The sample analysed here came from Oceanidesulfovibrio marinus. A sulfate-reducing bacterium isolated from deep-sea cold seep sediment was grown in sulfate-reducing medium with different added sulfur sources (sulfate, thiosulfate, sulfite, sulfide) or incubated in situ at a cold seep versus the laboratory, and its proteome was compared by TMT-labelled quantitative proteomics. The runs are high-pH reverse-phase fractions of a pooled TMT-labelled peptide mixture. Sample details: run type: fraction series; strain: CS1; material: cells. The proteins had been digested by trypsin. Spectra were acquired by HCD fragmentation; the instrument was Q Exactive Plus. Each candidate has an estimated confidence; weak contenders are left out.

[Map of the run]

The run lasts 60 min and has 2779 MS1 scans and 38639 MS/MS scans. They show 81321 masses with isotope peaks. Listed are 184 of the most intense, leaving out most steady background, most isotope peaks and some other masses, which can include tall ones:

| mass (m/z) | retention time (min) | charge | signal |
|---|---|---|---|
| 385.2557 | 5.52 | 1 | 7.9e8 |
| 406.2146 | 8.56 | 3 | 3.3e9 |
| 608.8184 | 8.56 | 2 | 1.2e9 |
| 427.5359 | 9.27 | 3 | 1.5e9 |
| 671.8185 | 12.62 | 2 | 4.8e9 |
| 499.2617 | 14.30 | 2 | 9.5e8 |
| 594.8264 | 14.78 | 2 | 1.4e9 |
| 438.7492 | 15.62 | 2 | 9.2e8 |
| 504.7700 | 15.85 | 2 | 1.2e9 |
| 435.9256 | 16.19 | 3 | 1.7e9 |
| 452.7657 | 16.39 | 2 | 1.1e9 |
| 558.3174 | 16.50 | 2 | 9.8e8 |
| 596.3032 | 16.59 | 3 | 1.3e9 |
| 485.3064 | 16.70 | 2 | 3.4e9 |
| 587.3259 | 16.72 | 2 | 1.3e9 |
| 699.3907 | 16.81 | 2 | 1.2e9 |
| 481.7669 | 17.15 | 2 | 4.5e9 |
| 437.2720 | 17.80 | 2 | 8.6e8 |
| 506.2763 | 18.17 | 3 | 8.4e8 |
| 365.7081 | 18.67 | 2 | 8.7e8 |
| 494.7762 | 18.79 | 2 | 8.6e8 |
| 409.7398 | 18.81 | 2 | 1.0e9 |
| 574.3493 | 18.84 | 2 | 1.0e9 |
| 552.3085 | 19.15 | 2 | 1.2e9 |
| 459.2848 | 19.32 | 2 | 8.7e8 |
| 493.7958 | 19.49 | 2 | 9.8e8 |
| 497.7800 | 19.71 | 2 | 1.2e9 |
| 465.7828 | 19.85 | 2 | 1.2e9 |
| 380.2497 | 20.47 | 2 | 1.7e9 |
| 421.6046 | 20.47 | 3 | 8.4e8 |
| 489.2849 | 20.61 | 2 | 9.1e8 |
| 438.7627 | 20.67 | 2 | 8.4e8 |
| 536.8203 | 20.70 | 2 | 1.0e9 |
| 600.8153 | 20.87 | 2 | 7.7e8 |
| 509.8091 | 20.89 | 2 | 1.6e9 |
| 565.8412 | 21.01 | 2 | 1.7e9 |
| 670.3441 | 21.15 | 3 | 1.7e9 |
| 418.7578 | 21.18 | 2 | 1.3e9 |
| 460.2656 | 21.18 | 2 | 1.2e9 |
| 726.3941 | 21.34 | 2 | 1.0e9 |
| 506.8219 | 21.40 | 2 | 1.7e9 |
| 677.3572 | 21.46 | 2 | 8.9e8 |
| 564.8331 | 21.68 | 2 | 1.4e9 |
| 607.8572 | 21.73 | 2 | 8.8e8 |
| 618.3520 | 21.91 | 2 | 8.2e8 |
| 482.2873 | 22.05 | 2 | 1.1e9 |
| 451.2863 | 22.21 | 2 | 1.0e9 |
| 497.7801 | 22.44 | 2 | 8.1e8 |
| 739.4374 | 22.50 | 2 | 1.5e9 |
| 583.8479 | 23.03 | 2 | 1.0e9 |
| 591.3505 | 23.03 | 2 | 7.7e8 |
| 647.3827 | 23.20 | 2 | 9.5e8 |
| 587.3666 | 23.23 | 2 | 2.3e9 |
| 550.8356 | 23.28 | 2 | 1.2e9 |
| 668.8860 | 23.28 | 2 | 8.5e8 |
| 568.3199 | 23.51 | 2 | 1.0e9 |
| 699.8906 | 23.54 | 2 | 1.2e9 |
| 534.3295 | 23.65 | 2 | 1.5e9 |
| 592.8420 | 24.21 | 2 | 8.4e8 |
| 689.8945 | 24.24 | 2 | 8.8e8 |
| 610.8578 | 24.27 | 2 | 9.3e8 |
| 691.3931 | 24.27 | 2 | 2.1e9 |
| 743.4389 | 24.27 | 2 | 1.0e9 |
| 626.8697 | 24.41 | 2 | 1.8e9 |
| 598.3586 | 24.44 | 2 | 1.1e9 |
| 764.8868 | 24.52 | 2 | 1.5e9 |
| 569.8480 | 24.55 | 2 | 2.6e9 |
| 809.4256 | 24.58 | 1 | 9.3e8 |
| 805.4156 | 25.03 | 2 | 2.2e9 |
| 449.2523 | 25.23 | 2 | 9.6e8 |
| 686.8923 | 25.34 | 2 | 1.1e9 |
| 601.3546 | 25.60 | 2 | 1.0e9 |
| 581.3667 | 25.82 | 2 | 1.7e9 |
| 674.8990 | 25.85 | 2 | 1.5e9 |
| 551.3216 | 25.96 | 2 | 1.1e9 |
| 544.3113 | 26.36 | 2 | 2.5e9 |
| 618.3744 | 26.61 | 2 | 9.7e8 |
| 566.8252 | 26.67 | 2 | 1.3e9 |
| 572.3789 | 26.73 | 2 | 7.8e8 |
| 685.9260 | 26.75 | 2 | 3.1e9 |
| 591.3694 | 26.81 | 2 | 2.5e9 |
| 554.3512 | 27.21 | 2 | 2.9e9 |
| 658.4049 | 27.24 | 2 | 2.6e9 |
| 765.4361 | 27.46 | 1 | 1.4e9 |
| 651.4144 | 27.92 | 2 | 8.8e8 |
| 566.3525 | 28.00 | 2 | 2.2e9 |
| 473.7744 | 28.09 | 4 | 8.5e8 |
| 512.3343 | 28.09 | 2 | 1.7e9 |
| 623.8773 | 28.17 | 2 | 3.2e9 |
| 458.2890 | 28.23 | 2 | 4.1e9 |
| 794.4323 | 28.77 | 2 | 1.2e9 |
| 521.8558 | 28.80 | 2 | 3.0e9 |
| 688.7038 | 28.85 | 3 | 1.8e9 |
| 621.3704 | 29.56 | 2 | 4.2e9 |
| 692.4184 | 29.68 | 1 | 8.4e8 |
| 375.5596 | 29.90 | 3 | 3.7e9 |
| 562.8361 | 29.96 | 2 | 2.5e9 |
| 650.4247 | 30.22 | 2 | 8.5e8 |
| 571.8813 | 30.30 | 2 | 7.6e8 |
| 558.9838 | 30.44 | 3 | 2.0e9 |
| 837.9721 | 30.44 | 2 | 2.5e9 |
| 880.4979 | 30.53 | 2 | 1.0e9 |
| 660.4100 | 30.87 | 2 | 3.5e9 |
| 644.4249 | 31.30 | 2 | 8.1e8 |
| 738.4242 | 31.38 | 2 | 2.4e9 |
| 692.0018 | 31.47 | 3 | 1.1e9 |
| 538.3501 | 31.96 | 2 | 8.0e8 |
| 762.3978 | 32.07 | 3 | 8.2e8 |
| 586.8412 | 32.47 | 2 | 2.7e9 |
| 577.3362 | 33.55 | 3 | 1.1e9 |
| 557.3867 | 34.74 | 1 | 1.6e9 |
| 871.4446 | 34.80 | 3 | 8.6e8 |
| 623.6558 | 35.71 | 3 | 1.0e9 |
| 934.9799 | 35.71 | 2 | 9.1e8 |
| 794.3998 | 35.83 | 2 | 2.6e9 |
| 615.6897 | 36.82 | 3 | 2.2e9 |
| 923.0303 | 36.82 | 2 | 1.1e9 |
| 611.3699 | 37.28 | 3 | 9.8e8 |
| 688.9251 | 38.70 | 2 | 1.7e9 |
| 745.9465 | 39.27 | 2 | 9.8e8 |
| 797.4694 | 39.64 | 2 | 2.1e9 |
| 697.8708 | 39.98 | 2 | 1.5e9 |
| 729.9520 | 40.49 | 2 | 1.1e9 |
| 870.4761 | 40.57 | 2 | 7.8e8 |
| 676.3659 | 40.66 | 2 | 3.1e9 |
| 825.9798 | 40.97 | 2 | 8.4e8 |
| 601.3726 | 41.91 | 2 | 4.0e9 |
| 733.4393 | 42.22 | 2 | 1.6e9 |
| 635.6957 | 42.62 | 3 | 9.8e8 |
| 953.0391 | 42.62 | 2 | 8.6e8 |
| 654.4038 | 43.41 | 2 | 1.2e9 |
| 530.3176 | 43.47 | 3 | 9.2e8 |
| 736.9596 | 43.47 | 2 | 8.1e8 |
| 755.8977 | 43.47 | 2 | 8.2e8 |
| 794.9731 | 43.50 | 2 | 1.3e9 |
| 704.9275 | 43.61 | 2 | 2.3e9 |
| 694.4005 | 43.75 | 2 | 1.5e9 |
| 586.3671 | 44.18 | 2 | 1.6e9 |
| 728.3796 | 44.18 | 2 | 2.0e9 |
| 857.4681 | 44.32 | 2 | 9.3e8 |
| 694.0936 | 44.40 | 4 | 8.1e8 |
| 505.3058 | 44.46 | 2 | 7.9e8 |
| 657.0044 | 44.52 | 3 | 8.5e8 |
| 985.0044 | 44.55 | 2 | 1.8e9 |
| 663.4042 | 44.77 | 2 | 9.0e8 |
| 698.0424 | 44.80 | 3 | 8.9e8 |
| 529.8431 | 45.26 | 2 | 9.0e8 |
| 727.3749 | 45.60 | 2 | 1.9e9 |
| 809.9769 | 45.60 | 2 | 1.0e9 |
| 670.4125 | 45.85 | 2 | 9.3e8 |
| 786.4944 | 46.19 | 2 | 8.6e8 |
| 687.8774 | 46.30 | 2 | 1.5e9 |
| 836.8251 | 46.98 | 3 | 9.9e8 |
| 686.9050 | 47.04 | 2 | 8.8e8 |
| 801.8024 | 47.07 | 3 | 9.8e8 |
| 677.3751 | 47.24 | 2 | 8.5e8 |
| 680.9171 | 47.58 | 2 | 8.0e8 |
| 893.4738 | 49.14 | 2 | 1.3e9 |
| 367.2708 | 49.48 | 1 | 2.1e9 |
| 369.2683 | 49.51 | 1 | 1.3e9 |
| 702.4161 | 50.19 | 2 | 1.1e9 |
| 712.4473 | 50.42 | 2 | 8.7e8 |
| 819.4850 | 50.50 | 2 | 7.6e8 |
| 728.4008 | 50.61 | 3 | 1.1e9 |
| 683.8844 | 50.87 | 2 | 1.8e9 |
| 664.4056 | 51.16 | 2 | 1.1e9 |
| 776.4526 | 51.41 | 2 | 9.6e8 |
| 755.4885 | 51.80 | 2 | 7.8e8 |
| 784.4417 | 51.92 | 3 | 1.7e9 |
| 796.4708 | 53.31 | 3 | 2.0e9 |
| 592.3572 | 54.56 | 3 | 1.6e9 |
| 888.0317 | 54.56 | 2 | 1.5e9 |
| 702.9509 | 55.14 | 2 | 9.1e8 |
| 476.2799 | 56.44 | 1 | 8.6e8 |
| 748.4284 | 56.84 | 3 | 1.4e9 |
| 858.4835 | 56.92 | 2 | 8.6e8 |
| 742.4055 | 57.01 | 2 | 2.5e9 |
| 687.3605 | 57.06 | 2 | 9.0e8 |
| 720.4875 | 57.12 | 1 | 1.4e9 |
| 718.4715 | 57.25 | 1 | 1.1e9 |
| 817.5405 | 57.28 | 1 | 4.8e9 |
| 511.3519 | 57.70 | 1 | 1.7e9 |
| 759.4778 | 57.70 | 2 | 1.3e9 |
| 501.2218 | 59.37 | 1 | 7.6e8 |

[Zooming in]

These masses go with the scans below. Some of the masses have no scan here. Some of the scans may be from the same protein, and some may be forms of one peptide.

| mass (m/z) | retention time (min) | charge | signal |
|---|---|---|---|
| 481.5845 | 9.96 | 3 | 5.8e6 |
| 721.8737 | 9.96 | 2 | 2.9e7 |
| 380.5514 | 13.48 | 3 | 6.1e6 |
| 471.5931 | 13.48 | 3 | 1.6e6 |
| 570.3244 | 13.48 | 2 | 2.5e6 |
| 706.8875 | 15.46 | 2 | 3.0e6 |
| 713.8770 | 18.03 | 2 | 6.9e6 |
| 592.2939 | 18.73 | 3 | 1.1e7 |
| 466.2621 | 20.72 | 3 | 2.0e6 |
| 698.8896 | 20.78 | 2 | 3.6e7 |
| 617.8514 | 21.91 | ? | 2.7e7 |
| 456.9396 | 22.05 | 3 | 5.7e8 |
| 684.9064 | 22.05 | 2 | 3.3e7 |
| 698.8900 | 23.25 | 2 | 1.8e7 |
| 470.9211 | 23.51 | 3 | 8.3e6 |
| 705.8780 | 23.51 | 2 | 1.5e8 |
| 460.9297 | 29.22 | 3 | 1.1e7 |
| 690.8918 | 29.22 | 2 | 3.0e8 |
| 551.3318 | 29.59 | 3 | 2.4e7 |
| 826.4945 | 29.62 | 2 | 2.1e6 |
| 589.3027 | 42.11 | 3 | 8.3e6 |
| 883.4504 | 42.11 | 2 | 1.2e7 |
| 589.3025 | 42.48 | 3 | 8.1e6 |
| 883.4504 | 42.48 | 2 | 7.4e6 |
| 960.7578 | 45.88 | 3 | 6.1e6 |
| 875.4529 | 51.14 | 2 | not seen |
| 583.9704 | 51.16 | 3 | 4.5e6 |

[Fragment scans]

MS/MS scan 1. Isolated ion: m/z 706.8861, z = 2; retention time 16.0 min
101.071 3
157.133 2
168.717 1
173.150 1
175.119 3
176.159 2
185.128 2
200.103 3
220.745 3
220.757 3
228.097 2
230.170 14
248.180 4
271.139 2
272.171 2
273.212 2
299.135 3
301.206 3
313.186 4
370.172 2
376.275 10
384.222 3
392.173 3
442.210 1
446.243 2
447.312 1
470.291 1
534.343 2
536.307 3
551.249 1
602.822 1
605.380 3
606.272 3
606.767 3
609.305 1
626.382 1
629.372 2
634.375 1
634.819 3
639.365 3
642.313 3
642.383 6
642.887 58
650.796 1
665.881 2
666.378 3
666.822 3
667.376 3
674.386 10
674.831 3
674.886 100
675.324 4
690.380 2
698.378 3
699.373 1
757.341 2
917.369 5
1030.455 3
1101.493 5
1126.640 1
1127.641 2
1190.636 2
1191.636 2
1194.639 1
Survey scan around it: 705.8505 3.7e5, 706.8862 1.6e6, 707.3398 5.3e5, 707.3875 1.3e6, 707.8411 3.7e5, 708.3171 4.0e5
Top candidate: [TMT6plex]-AM[Oxidation]NM[Oxidation]VASAK[TMT6plex]
ID confidence: fairly confident, 90%
From: ATP synthase gamma chain (atpG, A0A6P1ZK43)
Explained peaks:
intact tag: 230.170
a1: 273.212
b1: 301.206
y1: 376.275
y2: 447.312
y3: 534.343
y4: 605.380
prec-64^2: 674.886

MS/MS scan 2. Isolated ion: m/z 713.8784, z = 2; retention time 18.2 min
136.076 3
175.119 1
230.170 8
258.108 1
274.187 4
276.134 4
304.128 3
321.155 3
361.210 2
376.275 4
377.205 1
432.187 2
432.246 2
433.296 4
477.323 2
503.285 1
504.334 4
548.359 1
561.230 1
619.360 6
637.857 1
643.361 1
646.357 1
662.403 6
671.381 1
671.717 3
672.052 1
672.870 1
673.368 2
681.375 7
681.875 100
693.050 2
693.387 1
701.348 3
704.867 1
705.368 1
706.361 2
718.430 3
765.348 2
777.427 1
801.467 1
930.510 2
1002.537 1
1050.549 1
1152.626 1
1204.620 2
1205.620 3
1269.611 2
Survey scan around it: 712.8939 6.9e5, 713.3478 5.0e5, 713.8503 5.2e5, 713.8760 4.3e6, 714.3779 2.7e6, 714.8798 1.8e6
Top candidate: [TMT6plex]-MAAM[Oxidation]DNATK[TMT6plex]
ID confidence: fairly confident, 85%
From: ATP synthase gamma chain (atpG, A0A6P1ZK43)
Explained peaks:
intact tag: 230.170
b1: 361.210
y1: 376.275
b2: 432.246
y2: 477.323
b3: 503.285
y3: 548.359
y4: 662.403
prec-64^2: 681.875
b5-64: 701.348
prec-18^2: 704.867
prec-18^2 M+1: 705.368
b5: 765.348
y5: 777.427
y8-64: 1002.537

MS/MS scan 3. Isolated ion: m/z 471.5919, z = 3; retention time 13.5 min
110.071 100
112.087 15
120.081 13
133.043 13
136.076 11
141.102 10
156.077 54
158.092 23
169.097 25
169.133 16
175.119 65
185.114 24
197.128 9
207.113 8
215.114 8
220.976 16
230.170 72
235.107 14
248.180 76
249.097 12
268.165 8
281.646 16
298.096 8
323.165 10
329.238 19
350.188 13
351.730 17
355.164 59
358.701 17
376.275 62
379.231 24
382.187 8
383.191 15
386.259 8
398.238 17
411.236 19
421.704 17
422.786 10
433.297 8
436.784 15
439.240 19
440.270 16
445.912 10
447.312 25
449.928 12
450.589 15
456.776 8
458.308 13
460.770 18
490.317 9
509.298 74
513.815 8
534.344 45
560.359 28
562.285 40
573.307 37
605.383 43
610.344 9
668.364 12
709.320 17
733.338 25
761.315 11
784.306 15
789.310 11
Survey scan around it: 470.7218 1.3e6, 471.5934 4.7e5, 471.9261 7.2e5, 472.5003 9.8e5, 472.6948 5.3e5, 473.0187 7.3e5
The same neutral mass as scan 1, at another charge, but 3 min earlier. The peaks in common include scan 1's y1, y2, y3 and y4.
Top candidate: [TMT6plex]-AM[Oxidation]NM[Oxidation]VASAK[TMT6plex]
ID confidence: confident, 99%
From: ATP synthase gamma chain (atpG, A0A6P1ZK43)
Explained peaks:
intact tag: 230.170
y1: 376.275
y2: 447.312
y3: 534.344
b3: 562.285
y4: 605.383
b4: 709.320

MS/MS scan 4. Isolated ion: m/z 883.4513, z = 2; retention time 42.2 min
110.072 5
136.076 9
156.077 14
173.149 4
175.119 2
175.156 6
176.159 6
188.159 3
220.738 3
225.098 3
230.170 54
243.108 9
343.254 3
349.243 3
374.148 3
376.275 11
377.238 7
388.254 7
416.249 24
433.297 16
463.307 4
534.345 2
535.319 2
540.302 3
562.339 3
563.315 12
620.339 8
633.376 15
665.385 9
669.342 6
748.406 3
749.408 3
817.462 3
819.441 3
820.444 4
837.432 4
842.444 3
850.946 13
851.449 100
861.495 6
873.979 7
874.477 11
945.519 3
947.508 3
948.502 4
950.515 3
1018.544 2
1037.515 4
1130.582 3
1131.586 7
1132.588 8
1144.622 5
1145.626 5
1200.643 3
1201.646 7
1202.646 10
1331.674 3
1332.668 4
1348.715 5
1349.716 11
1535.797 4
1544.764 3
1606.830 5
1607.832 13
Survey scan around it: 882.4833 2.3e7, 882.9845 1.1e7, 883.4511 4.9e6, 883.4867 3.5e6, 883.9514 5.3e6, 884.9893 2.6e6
Top candidate: [TMT6plex]-FYEM[Oxidation]LGDMASK[TMT6plex]
ID confidence: fairly confident, 90%
From: ATP synthase gamma chain (atpG, A0A6P1ZK43)
Explained peaks:
immonium Y: 136.076
intact tag: 230.170
a1: 349.243
y1: 376.275
b1: 377.238
y2: 463.307
y3: 534.345
b2: 540.302
y4: 665.385
b3: 669.342
y6: 837.432
prec-64^2: 851.449
y7: 950.515
b7-64: 1037.515

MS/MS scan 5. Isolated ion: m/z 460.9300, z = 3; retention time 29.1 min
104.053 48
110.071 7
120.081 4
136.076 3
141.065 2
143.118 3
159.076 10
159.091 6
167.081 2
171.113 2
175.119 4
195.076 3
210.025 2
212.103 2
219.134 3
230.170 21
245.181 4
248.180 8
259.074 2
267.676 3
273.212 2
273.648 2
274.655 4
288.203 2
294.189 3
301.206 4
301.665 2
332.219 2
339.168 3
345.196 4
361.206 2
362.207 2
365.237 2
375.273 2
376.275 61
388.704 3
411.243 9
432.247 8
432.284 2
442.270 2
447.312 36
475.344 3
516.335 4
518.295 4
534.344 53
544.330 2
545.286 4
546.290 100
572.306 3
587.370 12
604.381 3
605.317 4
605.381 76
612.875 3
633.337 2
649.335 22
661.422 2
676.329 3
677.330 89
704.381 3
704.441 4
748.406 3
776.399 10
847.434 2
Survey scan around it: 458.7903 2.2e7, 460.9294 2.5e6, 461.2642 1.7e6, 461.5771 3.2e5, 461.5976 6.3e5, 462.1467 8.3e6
Against scan 3, this peptide measures about 31.99 Da lighter. The peaks in common include that scan's y1, y2, y3 and y4. Shifted by that mass: scan 3's b4 to 677.330.
Top candidate: [TMT6plex]-AMNMVASAK[TMT6plex]
ID confidence: confident, 99%
From: ATP synthase gamma chain (atpG, A0A6P1ZK43)
Explained peaks:
immonium M: 104.053
int AS-18: 141.065
int VA-28: 143.118
int AS: 159.076
int VA: 171.113
intact tag: 230.170
y3^2: 267.676
a1: 273.212
y4-18^2: 294.189
b1: 301.206
y1: 376.275
b2: 432.247
y2: 447.312
y3-18: 516.335
a3: 518.295
y3: 534.344
b3: 546.290
y4-18: 587.370
y4: 605.381
a4: 649.335
b4: 677.330
a5: 748.406
b5: 776.399
b6: 847.434

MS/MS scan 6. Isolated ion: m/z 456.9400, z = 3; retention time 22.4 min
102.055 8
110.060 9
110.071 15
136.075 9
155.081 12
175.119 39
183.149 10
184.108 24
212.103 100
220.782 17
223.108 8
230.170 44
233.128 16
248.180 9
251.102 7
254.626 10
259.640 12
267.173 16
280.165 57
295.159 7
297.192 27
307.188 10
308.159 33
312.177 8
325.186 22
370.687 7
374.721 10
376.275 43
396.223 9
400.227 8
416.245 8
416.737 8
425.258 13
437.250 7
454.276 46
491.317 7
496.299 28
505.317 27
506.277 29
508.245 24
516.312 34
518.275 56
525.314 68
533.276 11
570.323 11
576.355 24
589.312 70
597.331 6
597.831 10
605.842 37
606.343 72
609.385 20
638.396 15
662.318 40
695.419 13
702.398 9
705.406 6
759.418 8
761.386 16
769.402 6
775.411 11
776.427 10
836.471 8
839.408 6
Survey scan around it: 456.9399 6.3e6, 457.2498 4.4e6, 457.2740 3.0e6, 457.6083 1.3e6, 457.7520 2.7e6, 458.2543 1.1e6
Top candidate: [TMT6plex]-FRPYAEK[TMT6plex]
ID confidence: fairly confident, 95%
From: ATP synthase gamma chain (atpG, A0A6P1ZK43)
Explained peaks:
immonium E: 102.055
immonium Y: 136.075
intact tag: 230.170
b2^2: 267.173
y3-17^2: 280.165
b3-17^2: 307.188
y1: 376.275
y2: 505.317
b2-17: 516.312
y3: 576.355
b4-17: 776.427
y5: 836.471

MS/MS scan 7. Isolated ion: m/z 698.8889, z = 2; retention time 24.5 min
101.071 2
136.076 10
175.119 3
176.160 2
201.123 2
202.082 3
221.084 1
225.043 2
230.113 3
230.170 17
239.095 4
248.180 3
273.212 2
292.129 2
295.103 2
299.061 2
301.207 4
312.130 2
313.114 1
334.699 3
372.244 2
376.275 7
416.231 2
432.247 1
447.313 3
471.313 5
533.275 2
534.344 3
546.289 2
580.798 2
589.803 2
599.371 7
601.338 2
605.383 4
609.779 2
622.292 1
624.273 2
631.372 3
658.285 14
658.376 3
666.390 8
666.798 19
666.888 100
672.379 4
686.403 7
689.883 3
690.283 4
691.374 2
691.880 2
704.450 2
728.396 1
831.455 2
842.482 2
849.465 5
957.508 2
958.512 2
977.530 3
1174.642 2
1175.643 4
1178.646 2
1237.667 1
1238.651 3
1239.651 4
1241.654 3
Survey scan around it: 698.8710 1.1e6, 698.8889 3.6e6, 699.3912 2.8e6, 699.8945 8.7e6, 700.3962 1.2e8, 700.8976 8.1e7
Against scan 3, this peptide measures about 15.99 Da lighter. The peaks in common include scan 3's y1, y2, y3 and y4. Moved by the same mass: that scan's b3 to 546.289.
Top candidate: [TMT6plex]-AMNM[Oxidation]VASAK[TMT6plex]
ID confidence: fairly confident, 90%
From: ATP synthase gamma chain (atpG, A0A6P1ZK43)
Explained peaks:
intact tag: 230.170
a1: 273.212
b1: 301.207
y1: 376.275
b2: 432.247
y2: 447.313
y3: 534.344
b3: 546.289
y4: 605.383
prec-64^2: 666.888
prec-18^2: 689.883
y5: 704.450
b5-64: 728.396

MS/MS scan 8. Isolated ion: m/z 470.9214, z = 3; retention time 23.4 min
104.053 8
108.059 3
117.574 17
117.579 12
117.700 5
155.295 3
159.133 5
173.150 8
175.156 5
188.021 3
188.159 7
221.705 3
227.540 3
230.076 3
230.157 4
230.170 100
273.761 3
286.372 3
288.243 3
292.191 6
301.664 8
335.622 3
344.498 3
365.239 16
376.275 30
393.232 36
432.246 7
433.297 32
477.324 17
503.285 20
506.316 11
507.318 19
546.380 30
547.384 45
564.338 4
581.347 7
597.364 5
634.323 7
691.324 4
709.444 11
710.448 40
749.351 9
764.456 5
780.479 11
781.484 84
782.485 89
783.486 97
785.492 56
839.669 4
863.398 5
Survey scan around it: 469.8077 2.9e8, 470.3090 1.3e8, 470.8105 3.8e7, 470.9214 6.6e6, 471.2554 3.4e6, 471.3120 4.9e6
Against scan 2, the neutral mass is about 16.00 Da lighter. Shared peaks include scan 2's b2, b3, y1 and y2. Shifted by that mass: scan 2's b5 to 749.351.
Top candidate: [TMT6plex]-MAAMDNATK[TMT6plex]
ID confidence: fairly confident, 90%
From: ATP synthase gamma chain (atpG, A0A6P1ZK43)
Explained peaks:
immonium M: 104.053
y2-18^2: 230.157
intact tag: 230.170
y1: 376.275
b2: 432.246
y2: 477.324
b3: 503.285
b4: 634.323
b5: 749.351
b6: 863.398

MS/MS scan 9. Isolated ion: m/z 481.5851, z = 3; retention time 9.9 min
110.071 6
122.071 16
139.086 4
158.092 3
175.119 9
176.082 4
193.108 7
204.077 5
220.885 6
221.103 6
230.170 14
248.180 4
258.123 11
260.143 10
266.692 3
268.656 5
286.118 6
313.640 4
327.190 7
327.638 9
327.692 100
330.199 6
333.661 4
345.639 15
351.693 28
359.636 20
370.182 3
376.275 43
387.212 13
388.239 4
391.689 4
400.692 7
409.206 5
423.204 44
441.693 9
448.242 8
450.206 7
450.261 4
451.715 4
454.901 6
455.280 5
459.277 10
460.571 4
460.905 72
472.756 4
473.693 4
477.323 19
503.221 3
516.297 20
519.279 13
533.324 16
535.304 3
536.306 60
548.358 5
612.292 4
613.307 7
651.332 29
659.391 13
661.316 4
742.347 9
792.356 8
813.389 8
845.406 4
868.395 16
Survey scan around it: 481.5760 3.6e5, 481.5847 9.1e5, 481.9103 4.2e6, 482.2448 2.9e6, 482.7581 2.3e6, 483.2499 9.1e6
Compared with scan 2, the neutral mass is about 15.99 Da heavier. Recurring here: that scan's y1, y2 and y3. Moved by the same mass: that scan's b2 to 448.242, b3 to 519.279.
Top candidate: [TMT6plex]-M[Oxidation]AAM[Oxidation]DNATK[TMT6plex]
ID confidence: fairly confident, 90%
From: ATP synthase gamma chain (atpG, A0A6P1ZK43)
Explained peaks:
intact tag: 230.170
y1: 376.275
b2: 448.242
b3-64: 455.280
y2: 477.323
b3: 519.279
y3: 548.358

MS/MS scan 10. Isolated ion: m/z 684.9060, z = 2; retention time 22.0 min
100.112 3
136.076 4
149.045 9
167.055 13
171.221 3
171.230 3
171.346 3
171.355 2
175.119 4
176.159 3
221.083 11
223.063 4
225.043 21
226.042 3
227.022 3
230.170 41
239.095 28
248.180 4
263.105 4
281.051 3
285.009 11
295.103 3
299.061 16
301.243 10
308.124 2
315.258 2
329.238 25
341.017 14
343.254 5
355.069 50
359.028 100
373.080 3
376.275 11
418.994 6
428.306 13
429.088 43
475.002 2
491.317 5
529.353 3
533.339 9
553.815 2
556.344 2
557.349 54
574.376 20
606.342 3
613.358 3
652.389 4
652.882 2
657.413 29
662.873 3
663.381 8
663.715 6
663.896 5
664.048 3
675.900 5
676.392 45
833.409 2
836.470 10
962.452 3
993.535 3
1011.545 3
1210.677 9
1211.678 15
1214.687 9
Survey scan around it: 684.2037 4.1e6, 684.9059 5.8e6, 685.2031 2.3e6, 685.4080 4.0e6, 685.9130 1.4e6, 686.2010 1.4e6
Top candidate: [TMT6plex]-FRPYAEK[TMT6plex]
ID confidence: leaning, 70%
From: ATP synthase gamma chain (atpG, A0A6P1ZK43), if the peptide is right
Explained peaks:
immonium Y: 136.076
intact tag: 230.170
y1: 376.275
b2: 533.339
b3-17: 613.358
prec-18^2: 675.900
prec-17^2: 676.392
y5: 836.470
b6: 993.535

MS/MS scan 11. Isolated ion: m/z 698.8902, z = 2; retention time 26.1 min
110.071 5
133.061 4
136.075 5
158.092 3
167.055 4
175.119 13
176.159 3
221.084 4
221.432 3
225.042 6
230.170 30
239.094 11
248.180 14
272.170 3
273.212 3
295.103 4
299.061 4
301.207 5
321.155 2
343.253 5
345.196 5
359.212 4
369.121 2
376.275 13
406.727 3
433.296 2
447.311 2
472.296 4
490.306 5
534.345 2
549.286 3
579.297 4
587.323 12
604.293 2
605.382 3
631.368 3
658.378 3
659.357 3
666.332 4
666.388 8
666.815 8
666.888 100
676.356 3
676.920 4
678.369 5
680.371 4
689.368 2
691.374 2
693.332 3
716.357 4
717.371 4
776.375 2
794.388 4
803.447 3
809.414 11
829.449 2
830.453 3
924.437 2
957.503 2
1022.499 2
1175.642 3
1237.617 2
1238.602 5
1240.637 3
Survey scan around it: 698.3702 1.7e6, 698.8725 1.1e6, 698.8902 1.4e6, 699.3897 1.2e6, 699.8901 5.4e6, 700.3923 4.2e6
The same precursor as scan 7, but 2 min later. The peaks in common include that scan's b1, y1, y2, y3 and y4.
Top candidate: [TMT6plex]-AMNM[Oxidation]VASAK[TMT6plex]
ID confidence: tentative, 55%
Other possibilities: [TMT6plex]-AM[Oxidation]NMVASAK[TMT6plex] - doubtful, 30%
Positional isomers that this scan does not fully resolve.
From: ATP synthase gamma chain (atpG, A0A6P1ZK43)
Explained peaks for the first candidate:
intact tag: 230.170
a1: 273.212
b1: 301.207
y1: 376.275
y2: 447.311
y3: 534.345
y4: 605.382
prec-64^2: 666.888
b8-64: 957.503

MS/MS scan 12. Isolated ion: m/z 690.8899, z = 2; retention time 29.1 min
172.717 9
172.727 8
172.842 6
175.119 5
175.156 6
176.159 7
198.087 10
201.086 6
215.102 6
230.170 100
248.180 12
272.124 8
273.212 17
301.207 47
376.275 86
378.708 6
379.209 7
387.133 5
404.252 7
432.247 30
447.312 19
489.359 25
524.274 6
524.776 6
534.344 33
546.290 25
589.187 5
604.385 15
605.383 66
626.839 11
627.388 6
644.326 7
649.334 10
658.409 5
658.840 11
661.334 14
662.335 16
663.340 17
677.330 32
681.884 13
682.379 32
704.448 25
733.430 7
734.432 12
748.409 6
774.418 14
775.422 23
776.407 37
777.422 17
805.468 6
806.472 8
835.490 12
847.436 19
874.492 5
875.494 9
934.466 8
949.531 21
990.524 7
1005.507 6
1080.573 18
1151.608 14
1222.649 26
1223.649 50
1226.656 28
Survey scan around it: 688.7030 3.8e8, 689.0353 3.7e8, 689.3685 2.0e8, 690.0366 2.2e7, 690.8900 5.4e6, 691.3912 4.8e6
Same neutral mass as scan 5, in a different charge state and at about the same time. Shared peaks include scan 5's b2, b3, b4, b6, y1, y2, y3 and y4.
Top candidate: [TMT6plex]-AMNMVASAK[TMT6plex]
ID confidence: confident, 99%
From: ATP synthase gamma chain (atpG, A0A6P1ZK43)
Explained peaks:
intact tag: 230.170
a1: 273.212
b1: 301.207
y1: 376.275
a2: 404.252
b2: 432.247
y2: 447.312
y3: 534.344
b3: 546.290
y4: 605.383
a4: 649.334
b4: 677.330
prec-18^2: 681.884
prec-17^2: 682.379
y5: 704.448
y6: 835.490
b6: 847.436
b7: 934.466
y7: 949.531
b8: 1005.507
y8: 1080.573

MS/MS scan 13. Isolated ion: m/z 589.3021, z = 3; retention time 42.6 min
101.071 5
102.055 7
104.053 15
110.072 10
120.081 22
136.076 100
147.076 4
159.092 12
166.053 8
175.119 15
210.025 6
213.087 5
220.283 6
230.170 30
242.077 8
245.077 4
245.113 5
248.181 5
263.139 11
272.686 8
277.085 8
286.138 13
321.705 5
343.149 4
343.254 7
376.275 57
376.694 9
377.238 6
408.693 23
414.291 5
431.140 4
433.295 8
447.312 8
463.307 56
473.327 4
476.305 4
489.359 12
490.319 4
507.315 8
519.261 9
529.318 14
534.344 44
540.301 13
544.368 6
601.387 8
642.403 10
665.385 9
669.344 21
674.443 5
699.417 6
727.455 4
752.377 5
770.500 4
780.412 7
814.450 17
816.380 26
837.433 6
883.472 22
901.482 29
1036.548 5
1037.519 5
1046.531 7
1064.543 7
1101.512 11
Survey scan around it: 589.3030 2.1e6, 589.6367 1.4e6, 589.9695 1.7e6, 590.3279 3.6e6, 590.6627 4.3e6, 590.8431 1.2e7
Same neutral mass as scan 4, at another charge and at about the same time. Recurring here: scan 4's b1, b2, b3, y1, y2, y3, y4 and y6.
Top candidate: [TMT6plex]-FYEM[Oxidation]LGDMASK[TMT6plex]
ID confidence: confident, 99%
From: ATP synthase gamma chain (atpG, A0A6P1ZK43)
Explained peaks:
immonium E: 102.055
immonium M: 104.053
immonium F: 120.081
immonium Y: 136.076
intact tag: 230.170
int EM[Oxidation]: 277.085
int LGD: 286.138
y1: 376.275
b1: 377.238
y2: 463.307
y3: 534.344
b2: 540.301
y4: 665.385
b3: 669.344
b4-64: 752.377
y5: 780.412
b4: 816.380
y6: 837.433
b7-64: 1037.519
b7: 1101.512

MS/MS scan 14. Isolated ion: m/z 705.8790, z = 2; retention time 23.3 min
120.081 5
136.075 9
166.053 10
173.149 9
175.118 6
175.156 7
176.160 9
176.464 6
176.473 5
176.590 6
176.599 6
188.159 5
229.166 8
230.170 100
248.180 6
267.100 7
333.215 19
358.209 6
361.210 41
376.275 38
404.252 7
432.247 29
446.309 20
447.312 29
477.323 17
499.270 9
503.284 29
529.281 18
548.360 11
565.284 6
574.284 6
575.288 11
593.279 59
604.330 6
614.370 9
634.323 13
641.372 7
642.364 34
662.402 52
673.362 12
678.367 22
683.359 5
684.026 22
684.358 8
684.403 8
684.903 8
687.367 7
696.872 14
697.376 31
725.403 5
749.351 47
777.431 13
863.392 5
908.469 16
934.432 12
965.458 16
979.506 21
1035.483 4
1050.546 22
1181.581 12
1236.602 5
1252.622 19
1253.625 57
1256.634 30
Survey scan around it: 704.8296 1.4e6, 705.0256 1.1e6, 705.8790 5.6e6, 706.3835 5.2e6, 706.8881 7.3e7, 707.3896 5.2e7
Same neutral mass as scan 8, in a different charge state and at about the same time. Shared peaks include that scan's b2, b3, b4, b5, b6, y1 and y2.
Top candidate: [TMT6plex]-MAAMDNATK[TMT6plex]
ID confidence: confident, 99%
From: ATP synthase gamma chain (atpG, A0A6P1ZK43)
Explained peaks:
intact tag: 230.170
a1: 333.215
b1: 361.210
y1: 376.275
a2: 404.252
b2: 432.247
y2: 477.323
b3: 503.284
y3: 548.360
b4: 634.323
y4: 662.402
prec-18^2: 696.872
b5: 749.351
y5: 777.431
b6: 863.392
y6: 908.469
b7: 934.432
y7: 979.506
b8: 1035.483
y8: 1050.546

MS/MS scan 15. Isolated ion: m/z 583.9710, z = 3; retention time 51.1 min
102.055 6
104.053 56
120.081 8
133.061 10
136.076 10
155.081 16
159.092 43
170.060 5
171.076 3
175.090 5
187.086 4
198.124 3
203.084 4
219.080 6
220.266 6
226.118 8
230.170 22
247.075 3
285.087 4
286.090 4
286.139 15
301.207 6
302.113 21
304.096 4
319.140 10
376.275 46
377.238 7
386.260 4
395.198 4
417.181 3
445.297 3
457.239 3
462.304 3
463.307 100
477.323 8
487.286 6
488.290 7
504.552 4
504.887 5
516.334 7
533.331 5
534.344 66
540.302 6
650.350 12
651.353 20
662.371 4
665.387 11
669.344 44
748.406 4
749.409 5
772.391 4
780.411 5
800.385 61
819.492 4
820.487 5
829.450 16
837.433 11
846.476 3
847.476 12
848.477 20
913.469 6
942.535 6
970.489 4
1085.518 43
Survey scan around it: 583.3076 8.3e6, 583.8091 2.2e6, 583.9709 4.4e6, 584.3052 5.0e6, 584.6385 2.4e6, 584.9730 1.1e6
Compared with scan 13, the neutral mass is about 15.99 Da lighter. Recurring here: scan 13's b2, b3, y1, y2, y3, y4, y5 and y6. Moved by the same mass: scan 13's b4 to 800.385, b7 to 1085.518.
Top candidate: [TMT6plex]-FYEMLGDMASK[TMT6plex]
ID confidence: confident, 99%
From: ATP synthase gamma chain (atpG, A0A6P1ZK43)
Explained peaks:
immonium E: 102.055
immonium M: 104.053
immonium F: 120.081
immonium Y: 136.076
int MA-28: 175.090
int MA: 203.084
int DM-28: 219.080
intact tag: 230.170
int DM: 247.075
int LGD: 286.139
int GDM: 304.096
y1: 376.275
b1: 377.238
int MLGD: 417.181
y2-18: 445.297
y2: 463.307
y3-18: 516.334
y3: 534.344
b2: 540.302
y4: 665.387
b3: 669.344
a4: 772.391
y5: 780.411
b4: 800.385
y6: 837.433
b5: 913.469
b6: 970.489
b7: 1085.518

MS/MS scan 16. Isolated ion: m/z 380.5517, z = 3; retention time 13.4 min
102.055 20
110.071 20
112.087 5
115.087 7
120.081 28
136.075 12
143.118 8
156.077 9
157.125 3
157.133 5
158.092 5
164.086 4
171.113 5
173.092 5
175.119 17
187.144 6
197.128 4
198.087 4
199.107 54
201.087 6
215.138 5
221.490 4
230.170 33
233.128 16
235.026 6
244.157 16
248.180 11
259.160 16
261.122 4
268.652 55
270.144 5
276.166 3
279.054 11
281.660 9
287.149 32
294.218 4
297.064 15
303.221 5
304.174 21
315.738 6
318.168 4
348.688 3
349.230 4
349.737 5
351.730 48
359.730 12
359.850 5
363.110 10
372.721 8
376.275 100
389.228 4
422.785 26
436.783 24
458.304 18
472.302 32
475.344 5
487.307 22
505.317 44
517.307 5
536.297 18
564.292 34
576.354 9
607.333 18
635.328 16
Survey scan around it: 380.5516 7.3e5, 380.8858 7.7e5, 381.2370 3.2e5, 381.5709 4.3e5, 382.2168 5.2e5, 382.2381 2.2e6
Against scan 6, the neutral mass is about 229.16 Da lighter. Recurring here: that scan's y1, y2 and y3.
Top candidate: FRPYAEK[TMT6plex]
ID confidence: fairly confident, 95%
From: ATP synthase gamma chain (atpG, A0A6P1ZK43)
Explained peaks:
immonium E: 102.055
immonium R-17: 112.087
immonium F: 120.081
immonium Y: 136.075
intact tag: 230.170
y2-18^2: 244.157
b2-17: 287.149
b2: 304.174
b5^2: 318.168
y1: 376.275
y2-18: 487.307
y2: 505.317
a4: 536.297
b4: 564.292
y3: 576.354
a5: 607.333
b5: 635.328

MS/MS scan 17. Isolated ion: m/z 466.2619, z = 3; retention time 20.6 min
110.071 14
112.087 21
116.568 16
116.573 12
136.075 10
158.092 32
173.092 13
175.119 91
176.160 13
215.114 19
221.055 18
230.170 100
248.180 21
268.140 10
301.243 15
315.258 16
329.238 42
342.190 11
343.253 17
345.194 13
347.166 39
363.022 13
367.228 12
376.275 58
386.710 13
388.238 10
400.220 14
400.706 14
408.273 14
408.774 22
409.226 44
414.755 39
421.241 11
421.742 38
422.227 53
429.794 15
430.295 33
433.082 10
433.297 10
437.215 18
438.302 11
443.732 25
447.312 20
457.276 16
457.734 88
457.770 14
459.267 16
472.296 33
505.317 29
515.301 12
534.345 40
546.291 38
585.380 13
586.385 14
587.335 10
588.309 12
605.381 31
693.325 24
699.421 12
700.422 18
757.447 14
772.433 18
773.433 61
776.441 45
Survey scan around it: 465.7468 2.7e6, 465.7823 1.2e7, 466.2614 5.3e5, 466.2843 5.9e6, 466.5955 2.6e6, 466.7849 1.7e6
The same neutral mass as scan 7, at another charge, but 4 min earlier. The peaks in common include scan 7's b3, y1, y2, y3 and y4.
Top candidate: [TMT6plex]-AMNM[Oxidation]VASAK[TMT6plex]
ID confidence: fairly confident, 90%
From: ATP synthase gamma chain (atpG, A0A6P1ZK43)
Explained peaks:
intact tag: 230.170
y1: 376.275
y2: 447.312
y3: 534.345
b3: 546.291
y4: 605.381
b4: 693.325

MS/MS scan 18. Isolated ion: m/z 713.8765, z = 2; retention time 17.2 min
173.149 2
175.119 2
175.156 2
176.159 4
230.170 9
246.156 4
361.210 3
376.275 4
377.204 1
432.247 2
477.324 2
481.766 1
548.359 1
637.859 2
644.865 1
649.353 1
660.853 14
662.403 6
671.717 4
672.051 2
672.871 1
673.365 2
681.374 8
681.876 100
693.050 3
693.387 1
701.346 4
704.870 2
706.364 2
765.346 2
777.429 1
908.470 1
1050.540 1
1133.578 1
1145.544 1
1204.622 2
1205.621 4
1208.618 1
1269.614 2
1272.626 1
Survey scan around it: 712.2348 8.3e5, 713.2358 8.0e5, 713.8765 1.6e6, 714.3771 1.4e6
The same precursor as scan 2. A modification may sit on another residue here, which would move the fragments between the two sites. The peaks in common include scan 2's b5, y1, y2, y3, y4 and y5.
Top candidate: [TMT6plex]-M[Oxidation]AAMDNATK[TMT6plex]
ID confidence: fairly confident, 85%
From: ATP synthase gamma chain (atpG, A0A6P1ZK43)
Explained peaks:
intact tag: 230.170
y1: 376.275
b1: 377.204
y2: 477.324
y3: 548.359
y4: 662.403
prec-64^2: 681.876
b5-64: 701.346
prec-18^2: 704.870
b5: 765.346
y5: 777.429
y6: 908.470
y8: 1050.540

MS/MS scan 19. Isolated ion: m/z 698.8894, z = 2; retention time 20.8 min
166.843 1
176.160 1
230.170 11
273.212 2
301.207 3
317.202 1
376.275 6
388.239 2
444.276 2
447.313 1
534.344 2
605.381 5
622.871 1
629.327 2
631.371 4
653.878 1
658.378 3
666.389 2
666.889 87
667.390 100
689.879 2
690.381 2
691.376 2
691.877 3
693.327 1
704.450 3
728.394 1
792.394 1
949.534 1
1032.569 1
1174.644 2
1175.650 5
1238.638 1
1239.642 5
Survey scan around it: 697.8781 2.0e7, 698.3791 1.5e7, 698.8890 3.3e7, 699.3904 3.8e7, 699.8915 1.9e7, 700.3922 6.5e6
The same neutral mass as scan 17, at another charge and at about the same time. A modification may sit on another residue here, which would move the fragments between the two sites. Recurring here: scan 17's b4, y1, y2, y3 and y4.
Top candidate: [TMT6plex]-AM[Oxidation]NMVASAK[TMT6plex]
ID confidence: fairly confident, 85%
From: ATP synthase gamma chain (atpG, A0A6P1ZK43)
Explained peaks:
intact tag: 230.170
a1: 273.212
b1: 301.207
y1: 376.275
y2: 447.313
y3: 534.344
y4: 605.381
b4-64: 629.327
prec-64^2: 666.889
prec-64^2 M+1: 667.390
prec-18^2: 689.879
prec-17^2: 690.381
b4: 693.327
y5: 704.450
b5-64: 728.394
b5: 792.394
y7: 949.534
y8-64: 1032.569

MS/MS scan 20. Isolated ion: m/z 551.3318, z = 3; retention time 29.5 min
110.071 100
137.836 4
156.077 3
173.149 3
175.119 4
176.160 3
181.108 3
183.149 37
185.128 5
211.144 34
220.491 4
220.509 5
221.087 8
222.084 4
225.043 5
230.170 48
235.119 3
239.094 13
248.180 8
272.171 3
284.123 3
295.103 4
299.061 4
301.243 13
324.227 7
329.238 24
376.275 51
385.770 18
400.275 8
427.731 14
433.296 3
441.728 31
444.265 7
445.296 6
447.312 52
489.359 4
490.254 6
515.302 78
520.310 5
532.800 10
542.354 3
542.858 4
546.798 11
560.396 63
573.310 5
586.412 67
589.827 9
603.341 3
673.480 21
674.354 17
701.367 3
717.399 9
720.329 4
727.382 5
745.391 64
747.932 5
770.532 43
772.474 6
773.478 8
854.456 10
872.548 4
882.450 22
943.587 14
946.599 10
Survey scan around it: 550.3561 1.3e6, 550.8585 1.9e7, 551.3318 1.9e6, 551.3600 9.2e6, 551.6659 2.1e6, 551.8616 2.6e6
Top candidate: [TMT6plex]-VDETAHPLLAK[TMT6plex]
ID confidence: confident, 99%
From: ATP synthase gamma chain (atpG, A0A6P1ZK43)
Explained peaks:
immonium H: 110.071
int PL-28: 183.149
int LA: 185.128
int PL: 211.144
intact tag: 230.170
int HP: 235.119
a1: 301.243
int PLL: 324.227
b1: 329.238
y1: 376.275
y5^2: 385.770
b6^2: 441.728
b2: 444.265
y2: 447.312
b7^2: 490.254
b8^2: 546.798
y3: 560.396
b3: 573.310
b9^2: 603.341
y4: 673.480
b4: 674.354
a5: 717.399
b5-18: 727.382
b5: 745.391
y5: 770.532
a6: 854.456
b6: 882.450

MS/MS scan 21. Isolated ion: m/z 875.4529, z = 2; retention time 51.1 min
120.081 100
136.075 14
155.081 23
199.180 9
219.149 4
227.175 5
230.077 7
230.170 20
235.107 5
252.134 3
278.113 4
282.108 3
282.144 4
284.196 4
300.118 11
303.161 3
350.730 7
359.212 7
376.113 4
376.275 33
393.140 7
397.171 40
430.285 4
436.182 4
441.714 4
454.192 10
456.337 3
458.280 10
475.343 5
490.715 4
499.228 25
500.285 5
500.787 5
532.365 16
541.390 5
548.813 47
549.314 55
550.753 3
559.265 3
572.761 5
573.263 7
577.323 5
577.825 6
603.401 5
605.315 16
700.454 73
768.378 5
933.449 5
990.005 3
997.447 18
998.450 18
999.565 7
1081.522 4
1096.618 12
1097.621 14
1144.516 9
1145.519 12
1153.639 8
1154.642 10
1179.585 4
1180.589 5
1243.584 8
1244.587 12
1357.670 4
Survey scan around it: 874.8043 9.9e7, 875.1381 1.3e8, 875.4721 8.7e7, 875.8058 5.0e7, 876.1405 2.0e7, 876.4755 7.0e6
Top candidate: [TMT6plex]-FYEMLGDMASK[TMT6plex]
ID confidence: tentative, 60%
From: ATP synthase gamma chain (atpG, A0A6P1ZK43), if the peptide is right
Explained peaks:
immonium F: 120.081
immonium Y: 136.075
intact tag: 230.170
y1: 376.275
Probably mixed in: [TMT6plex]-EVM[Oxidation]YNDFVIIGPPSDPAGVK[TMT6plex] (3+, m/z 874.80): b2 458.280, y2 475.343, y3 532.365, y4 603.401, b3 605.315, y5 700.454, b4 768.378, b6 997.447, y8 999.565, y9 1096.618, b7 1144.516, y10 1153.639, b8 1243.584

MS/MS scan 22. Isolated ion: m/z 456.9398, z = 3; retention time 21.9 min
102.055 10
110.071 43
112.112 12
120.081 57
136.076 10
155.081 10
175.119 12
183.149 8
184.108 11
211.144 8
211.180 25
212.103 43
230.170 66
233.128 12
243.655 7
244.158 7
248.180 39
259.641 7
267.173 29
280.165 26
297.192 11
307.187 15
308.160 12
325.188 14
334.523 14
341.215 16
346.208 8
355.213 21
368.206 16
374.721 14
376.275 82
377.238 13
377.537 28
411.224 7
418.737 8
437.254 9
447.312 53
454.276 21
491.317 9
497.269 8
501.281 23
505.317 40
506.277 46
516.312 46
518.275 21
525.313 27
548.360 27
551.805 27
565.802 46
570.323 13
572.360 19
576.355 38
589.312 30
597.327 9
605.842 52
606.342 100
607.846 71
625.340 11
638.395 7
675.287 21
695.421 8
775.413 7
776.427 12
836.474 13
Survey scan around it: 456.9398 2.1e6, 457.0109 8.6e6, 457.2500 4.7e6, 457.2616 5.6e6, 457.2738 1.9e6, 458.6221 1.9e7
The same precursor as scan 6. Shared peaks include scan 6's b2^2, y1, y2, y3 and y5.
Top candidate: [TMT6plex]-FRPYAEK[TMT6plex]
ID confidence: confident, 99%
From: ATP synthase gamma chain (atpG, A0A6P1ZK43)
Explained peaks:
immonium E: 102.055
immonium F: 120.081
immonium Y: 136.076
intact tag: 230.170
y2-18^2: 244.158
b2^2: 267.173
y3-17^2: 280.165
b3-17^2: 307.187
y1: 376.275
b1: 377.238
y5^2: 418.737
b6^2: 497.269
y2: 505.317
b2-17: 516.312
y3: 576.355
b4-17: 776.427
y5: 836.474

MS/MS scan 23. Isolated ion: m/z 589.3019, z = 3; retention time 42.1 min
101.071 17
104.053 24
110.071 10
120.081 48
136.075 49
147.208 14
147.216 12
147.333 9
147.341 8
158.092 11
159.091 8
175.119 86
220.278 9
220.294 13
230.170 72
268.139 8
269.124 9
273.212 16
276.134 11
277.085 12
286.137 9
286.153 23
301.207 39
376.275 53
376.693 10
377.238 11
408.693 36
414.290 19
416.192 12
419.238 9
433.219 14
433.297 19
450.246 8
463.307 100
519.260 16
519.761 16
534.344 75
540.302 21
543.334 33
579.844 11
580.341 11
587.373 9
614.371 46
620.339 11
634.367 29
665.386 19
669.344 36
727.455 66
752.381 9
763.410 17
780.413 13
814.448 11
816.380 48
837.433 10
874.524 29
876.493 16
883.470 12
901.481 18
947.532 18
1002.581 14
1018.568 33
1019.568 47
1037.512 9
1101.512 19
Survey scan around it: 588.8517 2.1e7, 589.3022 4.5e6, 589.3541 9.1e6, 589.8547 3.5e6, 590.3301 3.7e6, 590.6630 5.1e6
Same precursor as scan 13. Recurring here: that scan's b4, b7, y1, y2, y3, y4, y5 and y6.
Top candidate: [TMT6plex]-FYEM[Oxidation]LGDMASK[TMT6plex]
ID confidence: confident, 99%
From: ATP synthase gamma chain (atpG, A0A6P1ZK43)
Explained peaks:
immonium M: 104.053
immonium F: 120.081
immonium Y: 136.075
intact tag: 230.170
int LGD: 286.137
y1: 376.275
b1: 377.238
y2: 463.307
y3: 534.344
b2: 540.302
y4: 665.386
b3: 669.344
b4-64: 752.381
y5: 780.413
b4: 816.380
y6: 837.433
b7-64: 1037.512
b7: 1101.512
Probably mixed in: [TMT6plex]-AIEALFQR (2+, m/z 588.85): y1 175.119, b2 414.290, y3 450.246, b3 543.334, b4 614.371, y5 634.367, b5 727.455, y6 763.410, b6 874.524, y7 876.493, b7 1002.581

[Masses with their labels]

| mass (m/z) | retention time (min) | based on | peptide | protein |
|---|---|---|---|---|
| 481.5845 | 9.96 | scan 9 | [TMT6plex]-M[Oxidation]AAM[Oxidation]DNATK[TMT6plex] | atpG |
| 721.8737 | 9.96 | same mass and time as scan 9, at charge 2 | [TMT6plex]-M[Oxidation]AAM[Oxidation]DNATK[TMT6plex] | atpG |
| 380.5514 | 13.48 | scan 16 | FRPYAEK[TMT6plex] | atpG |
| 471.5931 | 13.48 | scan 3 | [TMT6plex]-AM[Oxidation]NM[Oxidation]VASAK[TMT6plex] | atpG |
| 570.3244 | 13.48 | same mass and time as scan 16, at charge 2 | FRPYAEK[TMT6plex] | atpG |
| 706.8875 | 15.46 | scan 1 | [TMT6plex]-AM[Oxidation]NM[Oxidation]VASAK[TMT6plex] | atpG |
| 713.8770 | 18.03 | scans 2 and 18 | [TMT6plex]-MAAM[Oxidation]DNATK[TMT6plex] | atpG |
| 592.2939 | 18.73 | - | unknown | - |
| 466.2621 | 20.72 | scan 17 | [TMT6plex]-AMNM[Oxidation]VASAK[TMT6plex] | atpG |
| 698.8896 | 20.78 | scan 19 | [TMT6plex]-AM[Oxidation]NMVASAK[TMT6plex] | atpG |
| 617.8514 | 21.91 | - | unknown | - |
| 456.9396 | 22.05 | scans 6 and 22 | [TMT6plex]-FRPYAEK[TMT6plex] | atpG |
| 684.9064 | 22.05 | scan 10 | [TMT6plex]-FRPYAEK[TMT6plex] (uncertain) | atpG, if the peptide is right |
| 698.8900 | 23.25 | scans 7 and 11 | [TMT6plex]-AMNM[Oxidation]VASAK[TMT6plex] | atpG |
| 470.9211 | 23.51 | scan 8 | [TMT6plex]-MAAMDNATK[TMT6plex] | atpG |
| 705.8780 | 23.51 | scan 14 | [TMT6plex]-MAAMDNATK[TMT6plex] | atpG |
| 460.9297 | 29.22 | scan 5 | [TMT6plex]-AMNMVASAK[TMT6plex] | atpG |
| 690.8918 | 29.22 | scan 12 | [TMT6plex]-AMNMVASAK[TMT6plex] | atpG |
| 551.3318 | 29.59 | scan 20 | [TMT6plex]-VDETAHPLLAK[TMT6plex] | atpG |
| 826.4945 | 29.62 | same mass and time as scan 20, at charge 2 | [TMT6plex]-VDETAHPLLAK[TMT6plex] | atpG |
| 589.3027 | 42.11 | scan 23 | [TMT6plex]-FYEM[Oxidation]LGDMASK[TMT6plex] | atpG |
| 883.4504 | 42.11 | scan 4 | [TMT6plex]-FYEM[Oxidation]LGDMASK[TMT6plex] | atpG |
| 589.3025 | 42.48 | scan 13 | [TMT6plex]-FYEM[Oxidation]LGDMASK[TMT6plex] | atpG |
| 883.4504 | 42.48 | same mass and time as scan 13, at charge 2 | [TMT6plex]-FYEM[Oxidation]LGDMASK[TMT6plex] | atpG |
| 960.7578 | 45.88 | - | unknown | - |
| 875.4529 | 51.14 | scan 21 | [TMT6plex]-FYEMLGDMASK[TMT6plex] (uncertain) | atpG, if the peptide is right |
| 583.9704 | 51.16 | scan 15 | [TMT6plex]-FYEMLGDMASK[TMT6plex] | atpG |

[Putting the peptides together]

- Scans 1, 2, 3, 4, 5, 6, 7, 8, 9, 11, 12, 13, 14, 15, 16, 17, 18, 19, 20, 22 and 23: 5 peptides of ATP synthase gamma chain (atpG, A0A6P1ZK43). These scans cover residues 23-31, 42-70 and 250-258 of its 295 residues. Scans 10 and 21 may belong here too.